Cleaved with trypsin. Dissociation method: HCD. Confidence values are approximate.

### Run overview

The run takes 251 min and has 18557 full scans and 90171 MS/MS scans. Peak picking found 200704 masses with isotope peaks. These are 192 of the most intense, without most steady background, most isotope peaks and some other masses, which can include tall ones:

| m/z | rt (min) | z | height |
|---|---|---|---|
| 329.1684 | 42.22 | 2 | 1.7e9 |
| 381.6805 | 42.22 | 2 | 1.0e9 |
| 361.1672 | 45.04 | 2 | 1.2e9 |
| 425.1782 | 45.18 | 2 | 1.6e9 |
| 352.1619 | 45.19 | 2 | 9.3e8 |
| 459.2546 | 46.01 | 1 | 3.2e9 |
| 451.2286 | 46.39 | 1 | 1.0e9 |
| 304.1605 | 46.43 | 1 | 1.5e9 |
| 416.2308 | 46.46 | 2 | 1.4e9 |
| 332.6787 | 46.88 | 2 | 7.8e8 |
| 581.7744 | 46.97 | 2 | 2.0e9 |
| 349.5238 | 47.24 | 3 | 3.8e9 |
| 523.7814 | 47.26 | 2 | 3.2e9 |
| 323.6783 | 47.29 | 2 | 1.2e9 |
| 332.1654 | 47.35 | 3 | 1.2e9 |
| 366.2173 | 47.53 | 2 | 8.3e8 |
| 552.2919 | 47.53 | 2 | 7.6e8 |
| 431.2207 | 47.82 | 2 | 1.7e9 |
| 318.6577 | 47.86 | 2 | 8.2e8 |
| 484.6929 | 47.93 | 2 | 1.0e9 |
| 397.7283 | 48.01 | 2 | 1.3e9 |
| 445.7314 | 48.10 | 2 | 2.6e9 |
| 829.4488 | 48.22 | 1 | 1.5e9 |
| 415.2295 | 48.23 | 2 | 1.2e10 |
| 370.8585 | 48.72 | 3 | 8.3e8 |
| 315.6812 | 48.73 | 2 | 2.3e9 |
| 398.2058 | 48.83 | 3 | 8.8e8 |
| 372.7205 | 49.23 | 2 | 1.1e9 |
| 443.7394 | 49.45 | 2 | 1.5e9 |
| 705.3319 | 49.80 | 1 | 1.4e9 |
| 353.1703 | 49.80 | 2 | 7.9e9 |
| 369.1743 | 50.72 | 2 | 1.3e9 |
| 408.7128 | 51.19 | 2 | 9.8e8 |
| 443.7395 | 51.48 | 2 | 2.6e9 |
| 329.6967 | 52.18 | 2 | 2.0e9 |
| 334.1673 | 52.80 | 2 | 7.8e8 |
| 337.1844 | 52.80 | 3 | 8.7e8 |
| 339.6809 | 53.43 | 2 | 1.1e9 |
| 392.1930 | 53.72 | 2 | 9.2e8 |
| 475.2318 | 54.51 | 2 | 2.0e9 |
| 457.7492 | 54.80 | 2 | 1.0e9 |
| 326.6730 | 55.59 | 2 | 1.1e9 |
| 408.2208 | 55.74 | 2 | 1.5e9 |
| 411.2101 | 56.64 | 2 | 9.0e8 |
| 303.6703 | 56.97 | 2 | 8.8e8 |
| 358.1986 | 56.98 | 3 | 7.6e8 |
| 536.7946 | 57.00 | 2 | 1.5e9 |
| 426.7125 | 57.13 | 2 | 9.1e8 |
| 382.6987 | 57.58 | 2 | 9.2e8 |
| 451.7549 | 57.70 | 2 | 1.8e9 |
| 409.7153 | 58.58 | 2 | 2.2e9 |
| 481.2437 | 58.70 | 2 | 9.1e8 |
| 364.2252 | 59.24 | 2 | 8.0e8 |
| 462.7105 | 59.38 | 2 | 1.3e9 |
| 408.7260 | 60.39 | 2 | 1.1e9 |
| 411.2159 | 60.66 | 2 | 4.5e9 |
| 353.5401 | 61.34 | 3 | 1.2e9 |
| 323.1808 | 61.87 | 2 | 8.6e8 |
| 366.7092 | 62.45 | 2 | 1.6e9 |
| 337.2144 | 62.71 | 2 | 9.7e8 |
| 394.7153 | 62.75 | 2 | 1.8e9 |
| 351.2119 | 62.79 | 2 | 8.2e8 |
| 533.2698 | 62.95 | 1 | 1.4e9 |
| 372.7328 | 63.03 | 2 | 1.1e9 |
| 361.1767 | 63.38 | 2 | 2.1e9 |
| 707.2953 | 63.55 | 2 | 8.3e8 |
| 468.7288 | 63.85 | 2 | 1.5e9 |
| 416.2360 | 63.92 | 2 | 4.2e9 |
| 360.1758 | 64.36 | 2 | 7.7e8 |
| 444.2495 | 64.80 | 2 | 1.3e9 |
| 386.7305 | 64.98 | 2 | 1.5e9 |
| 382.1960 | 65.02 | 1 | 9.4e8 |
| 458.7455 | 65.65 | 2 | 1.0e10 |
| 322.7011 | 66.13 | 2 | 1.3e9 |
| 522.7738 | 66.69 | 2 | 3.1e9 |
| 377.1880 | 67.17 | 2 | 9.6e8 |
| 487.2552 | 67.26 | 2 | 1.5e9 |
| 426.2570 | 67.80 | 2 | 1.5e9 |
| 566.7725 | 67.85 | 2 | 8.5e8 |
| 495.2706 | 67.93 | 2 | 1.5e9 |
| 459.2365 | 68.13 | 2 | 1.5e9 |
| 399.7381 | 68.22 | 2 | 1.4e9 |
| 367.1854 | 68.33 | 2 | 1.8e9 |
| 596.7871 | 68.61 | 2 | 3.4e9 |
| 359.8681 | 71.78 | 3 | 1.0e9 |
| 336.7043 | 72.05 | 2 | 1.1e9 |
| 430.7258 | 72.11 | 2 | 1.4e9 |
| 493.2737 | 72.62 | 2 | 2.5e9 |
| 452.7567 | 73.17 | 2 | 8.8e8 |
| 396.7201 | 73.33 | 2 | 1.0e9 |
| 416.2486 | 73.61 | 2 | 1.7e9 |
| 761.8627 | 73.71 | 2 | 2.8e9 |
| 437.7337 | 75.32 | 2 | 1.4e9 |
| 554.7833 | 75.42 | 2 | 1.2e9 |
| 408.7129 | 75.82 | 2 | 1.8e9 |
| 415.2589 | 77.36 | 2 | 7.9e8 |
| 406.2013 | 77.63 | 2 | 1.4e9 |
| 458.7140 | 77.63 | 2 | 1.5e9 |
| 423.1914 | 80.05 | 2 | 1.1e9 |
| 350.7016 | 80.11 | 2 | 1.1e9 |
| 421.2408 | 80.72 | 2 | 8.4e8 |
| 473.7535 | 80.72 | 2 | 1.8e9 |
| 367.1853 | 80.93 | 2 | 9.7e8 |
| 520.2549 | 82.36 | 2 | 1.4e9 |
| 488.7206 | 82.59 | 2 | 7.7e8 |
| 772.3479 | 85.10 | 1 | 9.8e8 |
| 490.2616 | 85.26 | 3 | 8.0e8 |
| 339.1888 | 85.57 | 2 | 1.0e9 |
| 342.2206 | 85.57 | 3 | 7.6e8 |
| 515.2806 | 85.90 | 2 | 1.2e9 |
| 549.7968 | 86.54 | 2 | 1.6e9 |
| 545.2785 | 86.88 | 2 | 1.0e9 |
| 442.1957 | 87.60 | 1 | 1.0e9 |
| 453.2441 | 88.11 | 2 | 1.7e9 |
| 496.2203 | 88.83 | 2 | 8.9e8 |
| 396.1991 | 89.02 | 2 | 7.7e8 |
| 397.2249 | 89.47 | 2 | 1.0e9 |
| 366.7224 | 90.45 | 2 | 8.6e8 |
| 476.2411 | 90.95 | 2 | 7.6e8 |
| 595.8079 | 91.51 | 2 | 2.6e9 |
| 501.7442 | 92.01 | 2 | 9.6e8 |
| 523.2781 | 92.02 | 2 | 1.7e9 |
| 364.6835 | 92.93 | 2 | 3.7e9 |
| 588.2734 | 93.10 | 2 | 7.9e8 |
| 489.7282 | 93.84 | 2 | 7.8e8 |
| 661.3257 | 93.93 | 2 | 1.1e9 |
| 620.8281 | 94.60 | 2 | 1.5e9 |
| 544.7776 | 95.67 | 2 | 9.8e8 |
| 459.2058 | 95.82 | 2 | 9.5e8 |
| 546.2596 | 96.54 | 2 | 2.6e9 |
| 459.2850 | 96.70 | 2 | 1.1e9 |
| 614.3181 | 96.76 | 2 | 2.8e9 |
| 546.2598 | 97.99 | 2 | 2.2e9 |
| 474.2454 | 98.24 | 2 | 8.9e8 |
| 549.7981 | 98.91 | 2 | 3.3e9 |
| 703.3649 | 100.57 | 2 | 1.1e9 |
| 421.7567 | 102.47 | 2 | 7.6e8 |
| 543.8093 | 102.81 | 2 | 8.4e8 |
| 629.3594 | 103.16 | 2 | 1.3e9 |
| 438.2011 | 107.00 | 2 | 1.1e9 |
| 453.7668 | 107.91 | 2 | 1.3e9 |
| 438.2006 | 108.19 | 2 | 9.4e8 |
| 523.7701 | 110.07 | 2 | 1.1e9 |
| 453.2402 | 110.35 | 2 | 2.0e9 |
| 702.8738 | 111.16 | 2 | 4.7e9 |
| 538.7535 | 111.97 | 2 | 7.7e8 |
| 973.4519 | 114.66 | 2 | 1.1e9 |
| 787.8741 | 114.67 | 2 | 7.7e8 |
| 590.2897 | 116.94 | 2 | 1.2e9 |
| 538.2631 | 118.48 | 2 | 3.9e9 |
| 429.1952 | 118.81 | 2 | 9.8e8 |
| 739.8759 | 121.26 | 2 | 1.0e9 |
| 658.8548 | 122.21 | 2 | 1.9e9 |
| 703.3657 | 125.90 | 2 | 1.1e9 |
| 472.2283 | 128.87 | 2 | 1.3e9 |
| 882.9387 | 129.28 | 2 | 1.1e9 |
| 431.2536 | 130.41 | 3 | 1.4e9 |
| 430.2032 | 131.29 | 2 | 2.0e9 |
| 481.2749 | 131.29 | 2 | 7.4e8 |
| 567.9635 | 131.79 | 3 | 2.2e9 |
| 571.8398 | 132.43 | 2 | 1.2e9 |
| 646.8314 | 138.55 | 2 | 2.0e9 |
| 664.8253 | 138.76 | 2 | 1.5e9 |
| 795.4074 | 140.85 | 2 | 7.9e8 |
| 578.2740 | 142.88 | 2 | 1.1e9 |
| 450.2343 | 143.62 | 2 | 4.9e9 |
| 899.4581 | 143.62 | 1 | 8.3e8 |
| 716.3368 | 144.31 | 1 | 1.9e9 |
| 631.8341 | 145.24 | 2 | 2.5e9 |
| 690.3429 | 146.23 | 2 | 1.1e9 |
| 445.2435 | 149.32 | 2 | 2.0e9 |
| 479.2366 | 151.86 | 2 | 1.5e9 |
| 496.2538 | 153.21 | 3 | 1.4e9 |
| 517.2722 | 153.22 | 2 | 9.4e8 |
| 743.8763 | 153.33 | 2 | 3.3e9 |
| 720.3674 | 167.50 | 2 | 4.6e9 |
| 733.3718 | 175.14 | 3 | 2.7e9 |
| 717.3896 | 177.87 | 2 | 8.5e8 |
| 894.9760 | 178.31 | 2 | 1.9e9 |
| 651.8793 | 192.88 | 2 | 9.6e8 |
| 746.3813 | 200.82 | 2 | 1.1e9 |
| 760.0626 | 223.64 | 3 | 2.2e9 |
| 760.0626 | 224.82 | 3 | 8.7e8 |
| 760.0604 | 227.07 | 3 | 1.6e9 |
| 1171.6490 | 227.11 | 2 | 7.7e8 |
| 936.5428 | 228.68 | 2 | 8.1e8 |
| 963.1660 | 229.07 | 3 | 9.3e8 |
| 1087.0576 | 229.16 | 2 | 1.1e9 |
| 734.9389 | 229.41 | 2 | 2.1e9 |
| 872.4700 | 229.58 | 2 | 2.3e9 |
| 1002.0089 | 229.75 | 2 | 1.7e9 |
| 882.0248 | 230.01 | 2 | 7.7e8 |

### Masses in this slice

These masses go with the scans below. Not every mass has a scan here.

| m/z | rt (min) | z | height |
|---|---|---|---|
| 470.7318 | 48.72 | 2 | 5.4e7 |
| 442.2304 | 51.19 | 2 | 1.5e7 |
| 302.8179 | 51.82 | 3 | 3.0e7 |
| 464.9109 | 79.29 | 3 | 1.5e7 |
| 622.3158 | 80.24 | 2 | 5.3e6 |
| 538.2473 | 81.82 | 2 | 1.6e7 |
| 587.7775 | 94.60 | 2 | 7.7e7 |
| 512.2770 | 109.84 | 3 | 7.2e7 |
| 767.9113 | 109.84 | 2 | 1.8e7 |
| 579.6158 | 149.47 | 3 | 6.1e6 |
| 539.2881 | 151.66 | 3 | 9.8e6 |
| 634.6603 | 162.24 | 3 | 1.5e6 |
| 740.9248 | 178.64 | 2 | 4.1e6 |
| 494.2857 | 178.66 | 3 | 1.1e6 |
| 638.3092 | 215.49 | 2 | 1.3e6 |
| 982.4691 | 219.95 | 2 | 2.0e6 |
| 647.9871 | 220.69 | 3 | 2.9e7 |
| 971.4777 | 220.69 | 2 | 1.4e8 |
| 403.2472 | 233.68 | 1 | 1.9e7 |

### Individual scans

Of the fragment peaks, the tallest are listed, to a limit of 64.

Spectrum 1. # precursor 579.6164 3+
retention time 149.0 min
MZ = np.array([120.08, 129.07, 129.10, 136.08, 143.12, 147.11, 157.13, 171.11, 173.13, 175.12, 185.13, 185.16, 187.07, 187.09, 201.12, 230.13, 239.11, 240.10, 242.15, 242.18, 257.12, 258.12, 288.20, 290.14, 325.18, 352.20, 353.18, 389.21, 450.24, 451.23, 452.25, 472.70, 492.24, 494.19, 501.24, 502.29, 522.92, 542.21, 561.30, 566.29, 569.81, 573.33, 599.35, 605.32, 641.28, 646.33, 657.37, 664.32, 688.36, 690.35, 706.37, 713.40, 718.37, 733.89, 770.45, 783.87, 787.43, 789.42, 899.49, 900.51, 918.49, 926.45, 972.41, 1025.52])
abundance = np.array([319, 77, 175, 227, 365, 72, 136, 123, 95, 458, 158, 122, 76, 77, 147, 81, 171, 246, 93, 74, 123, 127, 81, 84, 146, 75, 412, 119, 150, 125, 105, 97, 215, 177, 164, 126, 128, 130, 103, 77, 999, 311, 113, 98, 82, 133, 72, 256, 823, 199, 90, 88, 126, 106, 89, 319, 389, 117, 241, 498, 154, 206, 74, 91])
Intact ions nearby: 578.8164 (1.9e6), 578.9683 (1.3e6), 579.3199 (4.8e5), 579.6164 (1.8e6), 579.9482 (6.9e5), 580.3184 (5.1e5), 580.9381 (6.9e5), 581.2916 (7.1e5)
Potential peptides: {"AVPC(cam)FHVGYTITTDR": 0.99}
Ions assigned: F immonium at 120.08, Y immonium at 136.08, a2 at 143.12, b2 at 171.11, y1 at 175.12, y2 at 290.14, y4 at 492.24, y13^3+ at 522.92, internal PC(cam)FH at 542.21, y5 at 605.32, internal PC(cam)FHV at 641.28, y6-18 at 688.36, y6 at 706.37, y13^2+ at 783.87, y8 at 926.45, y9 at 1025.52

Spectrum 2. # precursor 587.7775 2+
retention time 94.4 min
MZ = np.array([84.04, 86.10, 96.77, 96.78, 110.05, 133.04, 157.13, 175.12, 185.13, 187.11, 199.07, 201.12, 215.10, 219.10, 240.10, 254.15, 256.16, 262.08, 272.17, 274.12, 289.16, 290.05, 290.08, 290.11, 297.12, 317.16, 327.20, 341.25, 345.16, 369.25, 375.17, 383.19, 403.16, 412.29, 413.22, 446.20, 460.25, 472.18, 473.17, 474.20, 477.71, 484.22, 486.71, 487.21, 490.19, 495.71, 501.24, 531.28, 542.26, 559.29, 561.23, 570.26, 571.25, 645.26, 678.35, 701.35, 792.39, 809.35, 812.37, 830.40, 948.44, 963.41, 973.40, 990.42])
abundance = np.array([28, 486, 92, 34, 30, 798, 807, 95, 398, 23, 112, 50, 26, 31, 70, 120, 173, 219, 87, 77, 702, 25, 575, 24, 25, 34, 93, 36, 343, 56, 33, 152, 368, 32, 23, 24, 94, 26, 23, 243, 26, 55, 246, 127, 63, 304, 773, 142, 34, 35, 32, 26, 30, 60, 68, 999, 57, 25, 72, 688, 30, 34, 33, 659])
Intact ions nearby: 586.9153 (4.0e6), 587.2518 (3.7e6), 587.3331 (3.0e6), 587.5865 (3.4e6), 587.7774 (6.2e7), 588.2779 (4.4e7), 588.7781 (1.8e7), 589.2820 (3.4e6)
Potential peptides: no peptide assigned

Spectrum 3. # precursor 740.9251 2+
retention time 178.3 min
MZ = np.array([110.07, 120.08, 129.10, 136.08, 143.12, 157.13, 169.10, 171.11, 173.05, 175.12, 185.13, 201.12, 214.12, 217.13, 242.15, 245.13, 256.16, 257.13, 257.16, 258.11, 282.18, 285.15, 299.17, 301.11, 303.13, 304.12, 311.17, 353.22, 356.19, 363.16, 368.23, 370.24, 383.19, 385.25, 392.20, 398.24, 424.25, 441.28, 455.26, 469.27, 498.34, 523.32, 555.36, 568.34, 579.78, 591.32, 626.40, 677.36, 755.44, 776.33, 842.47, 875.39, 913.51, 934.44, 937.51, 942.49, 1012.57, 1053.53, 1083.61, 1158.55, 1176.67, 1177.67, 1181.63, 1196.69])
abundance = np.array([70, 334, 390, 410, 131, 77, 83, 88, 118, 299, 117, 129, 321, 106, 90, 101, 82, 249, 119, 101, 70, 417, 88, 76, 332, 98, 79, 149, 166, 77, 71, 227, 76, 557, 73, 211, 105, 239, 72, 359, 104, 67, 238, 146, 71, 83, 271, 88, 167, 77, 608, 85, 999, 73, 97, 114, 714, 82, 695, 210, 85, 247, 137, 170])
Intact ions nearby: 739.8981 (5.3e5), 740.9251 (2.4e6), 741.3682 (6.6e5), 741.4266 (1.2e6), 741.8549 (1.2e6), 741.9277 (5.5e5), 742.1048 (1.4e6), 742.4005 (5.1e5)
Potential peptides: {"GGVALAVASEAGLPIR": 0.99}
Ions assigned: internal VA-28 at 143.12, internal AL-28 at 157.13, internal VA at 171.11, y1 at 175.12, internal AL at 185.13, b3 at 214.12, internal AVA at 242.15, internal ALA at 256.16, a4 at 257.16, internal EAG at 258.11, b4 at 285.15, y3-17 at 368.23, a5 at 370.24, y3 at 385.25, b5 at 398.24, a6 at 441.28, b6 at 469.27, y4 at 498.34, y5 at 555.36, b7 at 568.34, y6 at 626.40, y7 at 755.44, y8 at 842.47, y9 at 913.51, y10 at 1012.57, y11 at 1083.61, y12 at 1196.69

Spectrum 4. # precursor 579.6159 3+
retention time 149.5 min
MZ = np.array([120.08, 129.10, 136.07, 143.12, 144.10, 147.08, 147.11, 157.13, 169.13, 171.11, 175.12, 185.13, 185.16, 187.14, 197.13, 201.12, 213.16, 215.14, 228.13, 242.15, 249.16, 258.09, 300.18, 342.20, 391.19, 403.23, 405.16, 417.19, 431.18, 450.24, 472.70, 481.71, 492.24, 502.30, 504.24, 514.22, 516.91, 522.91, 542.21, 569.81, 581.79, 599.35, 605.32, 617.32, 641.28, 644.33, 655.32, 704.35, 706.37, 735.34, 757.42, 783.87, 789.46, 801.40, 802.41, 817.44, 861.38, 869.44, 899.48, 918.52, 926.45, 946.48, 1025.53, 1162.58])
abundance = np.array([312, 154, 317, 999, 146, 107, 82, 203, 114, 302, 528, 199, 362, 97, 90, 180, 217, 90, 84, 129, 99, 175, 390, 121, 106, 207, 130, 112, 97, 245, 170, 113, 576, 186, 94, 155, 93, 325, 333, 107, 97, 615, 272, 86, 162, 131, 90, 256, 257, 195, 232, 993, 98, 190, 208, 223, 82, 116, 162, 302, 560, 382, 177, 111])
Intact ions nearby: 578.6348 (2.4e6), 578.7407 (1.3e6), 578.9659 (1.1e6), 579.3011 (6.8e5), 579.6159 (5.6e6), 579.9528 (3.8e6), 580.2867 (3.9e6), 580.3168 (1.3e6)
Same precursor as scan 1 and at about the same time. Recurring here: scan 1's y1, y4, y5, y6, y8, y9, y13^2+ and y13^3+.
Potential peptides: {"AVPC(cam)FHVGYTITTDR": 0.99}
Ions assigned: F immonium at 120.08, Y immonium at 136.07, a2 at 143.12, internal VP-28 at 169.13, b2 at 171.11, y1 at 175.12, internal TI-28 at 187.14, internal VP at 197.13, internal TI at 215.14, internal PC(cam) at 258.09, y3 at 391.19, internal PC(cam)F at 405.16, y4 at 492.24, y13^3+ at 522.91, internal PC(cam)FH at 542.21, y10^2+ at 581.79, y5 at 605.32, y11^2+ at 655.32, y6 at 706.37, y12^2+ at 735.34, y13^2+ at 783.87, y8 at 926.45, y9 at 1025.53, y10 at 1162.58

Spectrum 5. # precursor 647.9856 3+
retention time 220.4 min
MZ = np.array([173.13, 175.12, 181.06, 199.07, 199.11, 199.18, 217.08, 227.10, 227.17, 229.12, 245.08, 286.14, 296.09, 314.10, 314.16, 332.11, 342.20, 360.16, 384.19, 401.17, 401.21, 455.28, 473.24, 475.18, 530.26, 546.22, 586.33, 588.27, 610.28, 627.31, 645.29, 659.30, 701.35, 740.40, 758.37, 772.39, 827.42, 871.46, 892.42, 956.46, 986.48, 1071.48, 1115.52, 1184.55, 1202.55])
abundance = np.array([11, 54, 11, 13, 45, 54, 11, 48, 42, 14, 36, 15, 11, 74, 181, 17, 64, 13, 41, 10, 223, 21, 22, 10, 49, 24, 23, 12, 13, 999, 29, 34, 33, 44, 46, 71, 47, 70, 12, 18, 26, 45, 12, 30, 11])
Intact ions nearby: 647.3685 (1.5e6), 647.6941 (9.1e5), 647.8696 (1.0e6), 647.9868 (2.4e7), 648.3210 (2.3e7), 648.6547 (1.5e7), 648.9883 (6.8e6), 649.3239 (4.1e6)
Potential peptides: {"ILDLMDAVDESIPEPER": 0.99}
Ions assigned: y1 at 175.12, internal ES-18 at 199.07, internal PE-28 at 199.11, a2 at 199.18, internal ES at 217.08, internal PE at 227.10, b2 at 227.17, internal LD at 229.12, internal DE at 245.08, internal DAV at 286.14, internal DES-18 at 314.10, y5^2+ at 314.16, internal DES at 332.11, b3 at 342.20, internal DLM at 360.16, y3-17 at 384.19, y3 at 401.21, b4 at 455.28, internal LDLM at 473.24, internal DLMD at 475.18, y4 at 530.26, b5 at 586.33, y5-17 at 610.28, y5 at 627.31, b6 at 701.35, y6 at 740.40, b7 at 772.39, y7 at 827.42, b8 at 871.46, y8 at 956.46, b9 at 986.48, y9 at 1071.48, b10 at 1115.52, b11-18 at 1184.55, b11 at 1202.55

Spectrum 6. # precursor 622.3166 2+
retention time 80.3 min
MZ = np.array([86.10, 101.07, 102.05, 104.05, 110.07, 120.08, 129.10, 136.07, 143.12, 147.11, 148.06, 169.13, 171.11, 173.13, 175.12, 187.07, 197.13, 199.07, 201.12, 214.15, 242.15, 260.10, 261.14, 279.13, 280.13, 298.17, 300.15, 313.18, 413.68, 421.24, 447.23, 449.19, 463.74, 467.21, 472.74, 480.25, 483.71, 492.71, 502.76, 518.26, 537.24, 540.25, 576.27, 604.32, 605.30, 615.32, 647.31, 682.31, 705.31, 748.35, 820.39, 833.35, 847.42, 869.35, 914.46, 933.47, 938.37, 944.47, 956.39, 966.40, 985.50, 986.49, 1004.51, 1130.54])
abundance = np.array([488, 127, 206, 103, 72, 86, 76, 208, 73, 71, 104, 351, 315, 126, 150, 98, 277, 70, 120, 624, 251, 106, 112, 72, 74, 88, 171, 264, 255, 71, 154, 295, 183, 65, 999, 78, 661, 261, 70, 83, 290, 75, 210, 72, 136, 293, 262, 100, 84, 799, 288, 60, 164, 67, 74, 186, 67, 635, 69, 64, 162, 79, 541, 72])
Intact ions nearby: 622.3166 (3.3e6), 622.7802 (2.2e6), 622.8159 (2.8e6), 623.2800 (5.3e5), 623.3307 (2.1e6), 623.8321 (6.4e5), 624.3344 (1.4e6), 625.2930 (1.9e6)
Potential peptides: {"LGEPVTAESANR": 0.99}
Ions assigned: L/I immonium at 86.10, E immonium at 102.05, a2 at 143.12, b2 at 171.11, y1 at 175.12, internal PVT at 298.17, b3 at 300.15, y4 at 447.23, y9-18^2+ at 463.74, y9^2+ at 472.74, y5 at 576.27, y6 at 647.31, y7 at 748.35, y8 at 847.42, y9 at 944.47, y11 at 1130.54

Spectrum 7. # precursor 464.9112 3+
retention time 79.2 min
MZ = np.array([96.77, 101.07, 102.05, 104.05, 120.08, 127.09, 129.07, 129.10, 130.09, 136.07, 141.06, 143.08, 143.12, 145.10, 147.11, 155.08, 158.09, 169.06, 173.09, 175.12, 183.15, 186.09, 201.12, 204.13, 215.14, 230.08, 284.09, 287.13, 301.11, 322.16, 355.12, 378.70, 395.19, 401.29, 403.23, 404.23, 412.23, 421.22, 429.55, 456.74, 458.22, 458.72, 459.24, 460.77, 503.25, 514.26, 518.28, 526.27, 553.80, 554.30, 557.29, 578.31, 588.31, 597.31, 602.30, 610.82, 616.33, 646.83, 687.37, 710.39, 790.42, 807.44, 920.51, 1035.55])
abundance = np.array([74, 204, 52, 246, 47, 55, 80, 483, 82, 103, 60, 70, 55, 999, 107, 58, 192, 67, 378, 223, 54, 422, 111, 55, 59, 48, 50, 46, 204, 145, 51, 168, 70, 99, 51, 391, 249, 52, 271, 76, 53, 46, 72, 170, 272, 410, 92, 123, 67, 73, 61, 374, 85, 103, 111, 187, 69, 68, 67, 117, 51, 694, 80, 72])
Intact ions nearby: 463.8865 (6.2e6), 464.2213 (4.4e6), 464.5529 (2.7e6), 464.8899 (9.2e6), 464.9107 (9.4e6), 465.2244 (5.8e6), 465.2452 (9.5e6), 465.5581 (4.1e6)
Potential peptides: {"TANADLPLAH(cam)GQK": 0.70}
Ions assigned: Q immonium at 101.07, y1-18 at 129.10, y1-17 at 130.09, a2 at 145.10, y1 at 147.11, b2-18 at 155.08, internal AN-28 at 158.09, b2 at 173.09, internal AN at 186.09, b3 at 287.13, internal NAD at 301.11, y7^2+ at 404.23, y8^2+ at 460.77, y9^2+ at 518.28, y4 at 526.27, y10^2+ at 553.80, y10^2+ isotope at 554.30, y5 at 597.31, y11-17^2+ at 602.30, y11^2+ at 610.82, y6 at 710.39, y7-17 at 790.42, y7 at 807.44, y9 at 1035.55

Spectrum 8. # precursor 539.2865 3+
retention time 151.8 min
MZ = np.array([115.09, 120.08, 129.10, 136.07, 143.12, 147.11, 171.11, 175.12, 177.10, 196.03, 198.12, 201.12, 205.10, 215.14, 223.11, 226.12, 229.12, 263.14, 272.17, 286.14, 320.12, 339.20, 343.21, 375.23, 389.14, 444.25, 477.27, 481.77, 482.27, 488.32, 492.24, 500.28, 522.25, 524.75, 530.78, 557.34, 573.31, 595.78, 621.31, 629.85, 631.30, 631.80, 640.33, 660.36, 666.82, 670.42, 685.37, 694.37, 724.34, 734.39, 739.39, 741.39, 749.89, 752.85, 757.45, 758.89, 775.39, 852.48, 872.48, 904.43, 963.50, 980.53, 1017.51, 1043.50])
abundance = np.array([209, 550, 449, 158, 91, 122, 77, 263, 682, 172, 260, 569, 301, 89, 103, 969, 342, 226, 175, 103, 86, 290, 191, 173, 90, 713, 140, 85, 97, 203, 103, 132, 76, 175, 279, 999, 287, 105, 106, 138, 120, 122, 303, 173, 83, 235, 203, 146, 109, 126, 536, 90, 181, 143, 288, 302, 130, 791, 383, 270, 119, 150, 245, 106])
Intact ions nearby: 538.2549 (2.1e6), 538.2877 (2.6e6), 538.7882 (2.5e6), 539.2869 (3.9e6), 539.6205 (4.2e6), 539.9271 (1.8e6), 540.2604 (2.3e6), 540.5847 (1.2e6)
Potential peptides: {"VEEIKLEN(deam)GDISLR": 0.99}
Ions assigned: y1 at 175.12, a2 at 201.12, b2 at 229.12, internal GDI at 286.14, y3 at 375.23, y4 at 488.32, y10^2+ at 573.31, b11^2+ at 621.31, y11^2+ at 629.85, y6 at 660.36, y12-18^2+ at 685.37, y12^2+ at 694.37, y13-18^2+ at 749.89, y13^2+ at 758.89, y7 at 775.39, y8 at 904.43, y9 at 1017.51

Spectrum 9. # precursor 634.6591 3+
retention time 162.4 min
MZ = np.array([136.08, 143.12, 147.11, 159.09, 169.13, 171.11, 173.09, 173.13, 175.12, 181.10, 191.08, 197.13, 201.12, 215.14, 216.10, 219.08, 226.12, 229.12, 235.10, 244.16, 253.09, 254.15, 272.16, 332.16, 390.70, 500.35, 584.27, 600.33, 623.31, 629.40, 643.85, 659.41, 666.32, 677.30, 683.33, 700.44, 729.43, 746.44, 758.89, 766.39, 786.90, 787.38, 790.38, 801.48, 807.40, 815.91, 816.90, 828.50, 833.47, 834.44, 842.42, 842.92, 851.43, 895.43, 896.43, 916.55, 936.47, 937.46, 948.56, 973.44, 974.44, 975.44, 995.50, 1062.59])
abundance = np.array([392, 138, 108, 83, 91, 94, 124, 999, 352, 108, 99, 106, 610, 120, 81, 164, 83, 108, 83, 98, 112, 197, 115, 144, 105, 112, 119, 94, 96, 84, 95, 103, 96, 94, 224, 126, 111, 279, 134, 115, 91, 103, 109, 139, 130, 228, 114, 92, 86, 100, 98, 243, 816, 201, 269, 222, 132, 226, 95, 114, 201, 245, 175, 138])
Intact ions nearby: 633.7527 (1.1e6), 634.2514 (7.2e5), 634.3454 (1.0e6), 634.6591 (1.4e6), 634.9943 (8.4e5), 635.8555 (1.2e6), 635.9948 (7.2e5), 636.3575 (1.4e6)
Potential peptides: {"SLANTESHNFTAEVLLR": 0.99}
Ions assigned: internal TA at 173.09, a2 at 173.13, y1 at 175.12, b2 at 201.12, internal NT at 216.10, internal EV at 229.12, a3 at 244.16, b3-18 at 254.15, b3 at 272.16, y4 at 500.35, y10^2+ at 600.33, y5 at 629.40, y11^2+ at 643.85, y6 at 700.44, y13^2+ at 758.89, y7 at 801.48, y14-17^2+ at 807.40, y14^2+ at 815.91, y15-18^2+ at 842.42, y15-17^2+ at 842.92, y15^2+ at 851.43, y8 at 948.56, y9 at 1062.59

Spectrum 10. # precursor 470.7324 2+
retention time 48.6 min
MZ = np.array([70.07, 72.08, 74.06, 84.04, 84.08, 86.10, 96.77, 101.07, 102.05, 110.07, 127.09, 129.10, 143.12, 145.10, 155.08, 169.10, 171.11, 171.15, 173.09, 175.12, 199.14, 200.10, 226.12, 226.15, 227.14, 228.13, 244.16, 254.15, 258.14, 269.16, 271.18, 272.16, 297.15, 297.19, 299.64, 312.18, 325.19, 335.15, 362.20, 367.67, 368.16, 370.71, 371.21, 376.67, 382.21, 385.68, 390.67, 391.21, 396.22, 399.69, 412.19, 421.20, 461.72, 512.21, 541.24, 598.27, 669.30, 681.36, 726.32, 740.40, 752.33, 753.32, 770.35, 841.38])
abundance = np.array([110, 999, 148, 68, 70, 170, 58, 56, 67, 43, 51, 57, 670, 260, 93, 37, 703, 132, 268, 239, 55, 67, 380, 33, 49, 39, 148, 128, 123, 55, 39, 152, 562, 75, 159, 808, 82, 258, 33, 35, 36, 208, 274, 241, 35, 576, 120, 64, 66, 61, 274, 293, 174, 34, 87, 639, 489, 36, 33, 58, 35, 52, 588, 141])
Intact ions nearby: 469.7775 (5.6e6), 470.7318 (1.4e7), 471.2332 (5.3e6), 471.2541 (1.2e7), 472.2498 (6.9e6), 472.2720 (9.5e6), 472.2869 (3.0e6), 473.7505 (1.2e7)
Potential peptides: {"VATAGNDHR": 0.99}
Ions assigned: V immonium at 72.08, T immonium at 74.06, H immonium at 110.07, a2 at 143.12, internal AT-28 at 145.10, internal AT-18 at 155.08, b2 at 171.11, internal AT at 173.09, y1 at 175.12, a3 at 244.16, b3-18 at 254.15, b3 at 272.16, y5^2+ at 299.64, y2 at 312.18, b4-18 at 325.19, y6^2+ at 335.15, y7-18^2+ at 376.67, b5-18 at 382.21, y7^2+ at 385.68, y8-18^2+ at 412.19, y8^2+ at 421.20, prec-18^2+ at 461.72, y4 at 541.24, y5 at 598.27, y6 at 669.30, y7-18 at 752.33, y7-17 at 753.32, y7 at 770.35, y8 at 841.38

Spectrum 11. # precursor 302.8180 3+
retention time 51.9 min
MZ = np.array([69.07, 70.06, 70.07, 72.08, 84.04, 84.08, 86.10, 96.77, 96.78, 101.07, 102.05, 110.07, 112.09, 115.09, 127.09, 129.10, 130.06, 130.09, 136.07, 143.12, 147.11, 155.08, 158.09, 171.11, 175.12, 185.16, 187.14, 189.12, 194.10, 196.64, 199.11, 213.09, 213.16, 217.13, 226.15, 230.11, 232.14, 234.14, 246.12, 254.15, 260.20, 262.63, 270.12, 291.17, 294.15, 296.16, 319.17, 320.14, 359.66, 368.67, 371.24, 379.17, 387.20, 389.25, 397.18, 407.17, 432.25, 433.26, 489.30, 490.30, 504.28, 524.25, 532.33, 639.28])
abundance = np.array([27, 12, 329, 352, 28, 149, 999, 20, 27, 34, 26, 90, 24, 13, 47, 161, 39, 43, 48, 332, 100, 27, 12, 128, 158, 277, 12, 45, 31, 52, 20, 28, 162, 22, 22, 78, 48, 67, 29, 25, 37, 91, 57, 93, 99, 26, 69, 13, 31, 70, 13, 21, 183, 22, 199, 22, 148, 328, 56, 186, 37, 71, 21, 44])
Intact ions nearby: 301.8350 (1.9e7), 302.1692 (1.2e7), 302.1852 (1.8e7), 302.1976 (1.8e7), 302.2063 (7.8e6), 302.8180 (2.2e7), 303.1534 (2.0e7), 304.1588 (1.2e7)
Potential peptides: {"LGPDHPDR": 0.99}
Ions assigned: P immonium at 70.07, L/I immonium at 86.10, H immonium at 110.07, R-17 immonium at 112.09, internal GP-28 at 127.09, a2 at 143.12, internal GP at 155.08, y1-17 at 158.09, b2 at 171.11, y1 at 175.12, y3^2+ at 194.10, internal PD at 213.09, y6^3+ at 246.12, y4^2+ at 262.63, y5^2+ at 320.14, y6-18^2+ at 359.66, y6^2+ at 368.67, y3 at 387.20, y7^2+ at 397.18, internal GPDH at 407.17, y4 at 524.25, y5 at 639.28

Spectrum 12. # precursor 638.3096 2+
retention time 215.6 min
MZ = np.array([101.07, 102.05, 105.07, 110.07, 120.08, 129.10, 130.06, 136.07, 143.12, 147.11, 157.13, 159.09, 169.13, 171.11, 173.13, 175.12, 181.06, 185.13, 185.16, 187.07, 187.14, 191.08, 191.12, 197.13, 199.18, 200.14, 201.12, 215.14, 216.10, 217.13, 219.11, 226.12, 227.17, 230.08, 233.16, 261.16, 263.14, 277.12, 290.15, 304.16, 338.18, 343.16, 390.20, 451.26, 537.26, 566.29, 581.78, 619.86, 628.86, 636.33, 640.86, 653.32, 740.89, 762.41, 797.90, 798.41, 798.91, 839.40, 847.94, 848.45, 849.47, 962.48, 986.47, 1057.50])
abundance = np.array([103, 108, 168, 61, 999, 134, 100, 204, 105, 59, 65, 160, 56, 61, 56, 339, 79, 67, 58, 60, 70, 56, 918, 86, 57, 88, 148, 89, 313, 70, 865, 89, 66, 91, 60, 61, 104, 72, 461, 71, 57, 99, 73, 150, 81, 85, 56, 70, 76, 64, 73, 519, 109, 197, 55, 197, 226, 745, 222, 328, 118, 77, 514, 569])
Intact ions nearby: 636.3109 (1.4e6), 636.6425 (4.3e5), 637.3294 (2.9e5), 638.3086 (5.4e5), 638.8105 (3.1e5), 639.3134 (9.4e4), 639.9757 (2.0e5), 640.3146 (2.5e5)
Potential peptides: {"AFAFWSDLYR": 0.99}
Ions assigned: F immonium at 120.08, Y immonium at 136.07, W immonium at 159.09, y1 at 175.12, a2 at 191.12, b2 at 219.11, b3 at 290.15, y2 at 338.18, y3 at 451.26, y4 at 566.29, y5 at 653.32, y6 at 839.40, y7 at 986.47, y8 at 1057.50

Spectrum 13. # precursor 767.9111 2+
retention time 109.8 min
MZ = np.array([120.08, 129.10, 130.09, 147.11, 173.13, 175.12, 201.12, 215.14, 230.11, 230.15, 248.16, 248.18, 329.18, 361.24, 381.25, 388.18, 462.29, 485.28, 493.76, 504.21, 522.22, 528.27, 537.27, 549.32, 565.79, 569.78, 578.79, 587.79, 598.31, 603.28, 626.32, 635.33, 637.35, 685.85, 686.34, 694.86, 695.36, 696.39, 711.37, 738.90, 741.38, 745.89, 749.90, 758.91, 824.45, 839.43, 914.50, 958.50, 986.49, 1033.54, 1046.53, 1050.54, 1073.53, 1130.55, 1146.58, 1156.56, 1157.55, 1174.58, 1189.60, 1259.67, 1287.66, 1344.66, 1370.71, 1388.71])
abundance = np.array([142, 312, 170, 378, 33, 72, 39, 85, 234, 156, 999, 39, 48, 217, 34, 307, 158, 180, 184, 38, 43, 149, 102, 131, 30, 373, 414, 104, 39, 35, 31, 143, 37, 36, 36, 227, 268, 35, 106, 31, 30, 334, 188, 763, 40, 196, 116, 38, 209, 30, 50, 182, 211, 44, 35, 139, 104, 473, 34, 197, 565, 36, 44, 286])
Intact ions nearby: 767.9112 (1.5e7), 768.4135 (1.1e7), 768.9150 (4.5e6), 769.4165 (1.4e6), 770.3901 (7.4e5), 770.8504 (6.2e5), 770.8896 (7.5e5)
Potential peptides: {"TQVRPEQFSTLTK": 0.99}
Ions assigned: F immonium at 120.08, y1-18 at 129.10, y1-17 at 130.09, y1 at 147.11, internal TL at 215.14, b2 at 230.11, y2-18 at 230.15, y2 at 248.16, b3 at 329.18, y3 at 361.24, y4 at 462.29, b4 at 485.28, b8^2+ at 493.76, b9-18^2+ at 528.27, b9^2+ at 537.27, y5 at 549.32, b10-18^2+ at 578.79, b10^2+ at 587.79, b11-18^2+ at 635.33, b12-18^2+ at 685.85, b12-17^2+ at 686.34, b12^2+ at 694.86, b12^2+ isotope at 695.36, y6 at 696.39, b6 at 711.37, prec-18^2+ at 758.91, y7 at 824.45, b7 at 839.43, b8 at 986.49, y9 at 1050.54, b9 at 1073.53, a10 at 1146.58, b10-18 at 1156.56, b10-17 at 1157.55, b10 at 1174.58, a11 at 1259.67, b11 at 1287.66, b12-18 at 1370.71, b12 at 1388.71

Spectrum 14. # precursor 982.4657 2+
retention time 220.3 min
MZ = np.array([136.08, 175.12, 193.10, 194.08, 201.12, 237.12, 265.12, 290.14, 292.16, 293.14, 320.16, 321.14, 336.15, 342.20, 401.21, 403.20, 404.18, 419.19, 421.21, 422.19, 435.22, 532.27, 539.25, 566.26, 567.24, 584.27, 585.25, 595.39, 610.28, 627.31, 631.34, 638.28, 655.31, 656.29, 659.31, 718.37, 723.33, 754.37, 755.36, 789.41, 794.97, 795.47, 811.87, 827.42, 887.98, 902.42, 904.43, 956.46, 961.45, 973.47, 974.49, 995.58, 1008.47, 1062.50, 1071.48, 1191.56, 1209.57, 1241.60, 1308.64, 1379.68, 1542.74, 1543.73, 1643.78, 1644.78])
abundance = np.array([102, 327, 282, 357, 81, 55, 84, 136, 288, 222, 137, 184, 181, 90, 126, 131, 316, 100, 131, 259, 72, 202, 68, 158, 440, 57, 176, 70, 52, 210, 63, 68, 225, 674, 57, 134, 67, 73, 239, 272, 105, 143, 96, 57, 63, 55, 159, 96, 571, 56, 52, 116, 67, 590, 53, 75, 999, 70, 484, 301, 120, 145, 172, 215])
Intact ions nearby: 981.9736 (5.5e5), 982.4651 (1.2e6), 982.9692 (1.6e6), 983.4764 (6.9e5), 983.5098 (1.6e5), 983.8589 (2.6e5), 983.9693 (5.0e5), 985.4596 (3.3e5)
Potential peptides: unknown

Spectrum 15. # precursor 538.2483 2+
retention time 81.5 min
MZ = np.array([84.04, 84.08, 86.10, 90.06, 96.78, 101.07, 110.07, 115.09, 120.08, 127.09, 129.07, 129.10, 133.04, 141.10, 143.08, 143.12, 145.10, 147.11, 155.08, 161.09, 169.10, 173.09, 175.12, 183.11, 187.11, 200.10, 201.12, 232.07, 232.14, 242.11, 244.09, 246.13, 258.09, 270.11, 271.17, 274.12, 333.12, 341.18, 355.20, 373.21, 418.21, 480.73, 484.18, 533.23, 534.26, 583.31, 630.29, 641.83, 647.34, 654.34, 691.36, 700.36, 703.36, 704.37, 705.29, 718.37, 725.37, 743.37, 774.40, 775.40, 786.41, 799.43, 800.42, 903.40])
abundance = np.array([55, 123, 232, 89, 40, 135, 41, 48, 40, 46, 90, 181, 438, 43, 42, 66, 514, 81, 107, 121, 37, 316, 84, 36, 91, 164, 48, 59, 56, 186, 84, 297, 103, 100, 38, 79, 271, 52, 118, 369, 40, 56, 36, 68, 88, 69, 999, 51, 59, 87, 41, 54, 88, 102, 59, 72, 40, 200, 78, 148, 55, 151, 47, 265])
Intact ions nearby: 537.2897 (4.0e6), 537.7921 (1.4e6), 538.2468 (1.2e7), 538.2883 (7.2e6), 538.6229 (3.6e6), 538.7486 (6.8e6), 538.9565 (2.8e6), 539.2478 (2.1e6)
Potential peptides: {"TAC(cam)IPC(cam)PEK": 0.99}
Ions assigned: E-18 immonium at 84.04, K-17 immonium at 84.08, L/I immonium at 86.10, y1-18 at 129.10, C(cam) immonium at 133.04, a2 at 145.10, y1 at 147.11, b2-18 at 155.08, b2 at 173.09, internal AC(cam) at 232.07, internal C(cam)I-28 at 246.13, internal PC(cam) at 258.09, internal C(cam)I at 274.12, b3 at 333.12, y3-18 at 355.20, y3 at 373.21, internal PC(cam)PE at 484.18, y4 at 533.23, y5 at 630.29, y6 at 743.37, y7 at 903.40

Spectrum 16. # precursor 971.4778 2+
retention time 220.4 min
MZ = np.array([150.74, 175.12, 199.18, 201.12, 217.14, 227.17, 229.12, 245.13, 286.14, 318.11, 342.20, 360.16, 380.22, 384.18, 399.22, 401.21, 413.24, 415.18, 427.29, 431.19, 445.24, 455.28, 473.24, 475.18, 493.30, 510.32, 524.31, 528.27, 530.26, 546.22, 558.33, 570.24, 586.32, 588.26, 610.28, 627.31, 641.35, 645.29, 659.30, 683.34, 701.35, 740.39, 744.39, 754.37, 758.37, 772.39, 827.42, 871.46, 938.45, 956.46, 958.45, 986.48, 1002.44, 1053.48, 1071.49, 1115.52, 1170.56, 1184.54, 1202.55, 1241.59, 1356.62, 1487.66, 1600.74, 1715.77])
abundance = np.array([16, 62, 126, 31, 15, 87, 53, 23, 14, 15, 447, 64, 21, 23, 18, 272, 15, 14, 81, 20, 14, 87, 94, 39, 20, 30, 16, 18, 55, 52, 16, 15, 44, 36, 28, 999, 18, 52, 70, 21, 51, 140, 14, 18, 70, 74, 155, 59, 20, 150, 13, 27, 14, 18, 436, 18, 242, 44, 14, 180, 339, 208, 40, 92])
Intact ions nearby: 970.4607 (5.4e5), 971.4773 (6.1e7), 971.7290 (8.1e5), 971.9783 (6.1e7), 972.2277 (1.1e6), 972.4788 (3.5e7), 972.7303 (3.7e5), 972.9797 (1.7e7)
Same neutral mass as scan 5, at another charge and at about the same time. The peaks in common include scan 5's b11, y1, y3, y5, y6, y7, y8 and y9.
Potential peptides: {"ILDLMDAVDESIPEPER": 0.99}
Ions assigned: y1 at 175.12, a2 at 199.18, internal SI at 201.12, internal LM-28 at 217.14, b2 at 227.17, internal LD at 229.12, internal LM at 245.13, internal DAV at 286.14, internal MDA at 318.11, b3 at 342.20, internal DLM at 360.16, y3-17 at 384.18, y3 at 401.21, internal AVDE at 415.18, a4 at 427.29, internal LMDA at 431.19, b4 at 455.28, internal LDLM at 473.24, internal DLMD at 475.18, a5 at 558.33, b5 at 586.32, y5-17 at 610.28, y5 at 627.31, b6-18 at 683.34, b6 at 701.35, y6 at 740.39, a7 at 744.39, b7-18 at 754.37, b7 at 772.39, y7 at 827.42, b8 at 871.46, y8-18 at 938.45, y8 at 956.46, b9 at 986.48, y9-18 at 1053.48, y9 at 1071.49, b10 at 1115.52, y10 at 1170.56, b11-18 at 1184.54, b11 at 1202.55, y11 at 1241.59, y12 at 1356.62, y13 at 1487.66, y14 at 1600.74, y15 at 1715.77

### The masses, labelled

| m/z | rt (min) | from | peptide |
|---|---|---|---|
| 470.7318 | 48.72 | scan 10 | VATAGNDHR |
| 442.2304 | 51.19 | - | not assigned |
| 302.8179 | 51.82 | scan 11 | LGPDHPDR |
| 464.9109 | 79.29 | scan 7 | TANADLPLAH(cam)GQK (uncertain) |
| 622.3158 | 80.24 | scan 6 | LGEPVTAESANR |
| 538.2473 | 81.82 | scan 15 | TAC(cam)IPC(cam)PEK |
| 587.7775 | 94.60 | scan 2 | not assigned |
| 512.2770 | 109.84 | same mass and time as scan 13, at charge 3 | TQVRPEQFSTLTK |
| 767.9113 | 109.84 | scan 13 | TQVRPEQFSTLTK |
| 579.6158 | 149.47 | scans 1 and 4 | AVPC(cam)FHVGYTITTDR |
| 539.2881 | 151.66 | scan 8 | VEEIKLEN(deam)GDISLR |
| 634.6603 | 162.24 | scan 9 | SLANTESHNFTAEVLLR |
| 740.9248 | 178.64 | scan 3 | GGVALAVASEAGLPIR |
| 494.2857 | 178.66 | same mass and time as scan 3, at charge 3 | GGVALAVASEAGLPIR |
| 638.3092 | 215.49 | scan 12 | AFAFWSDLYR |
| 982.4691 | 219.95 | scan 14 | not assigned |
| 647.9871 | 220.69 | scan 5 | ILDLMDAVDESIPEPER |
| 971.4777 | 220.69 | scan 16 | ILDLMDAVDESIPEPER |
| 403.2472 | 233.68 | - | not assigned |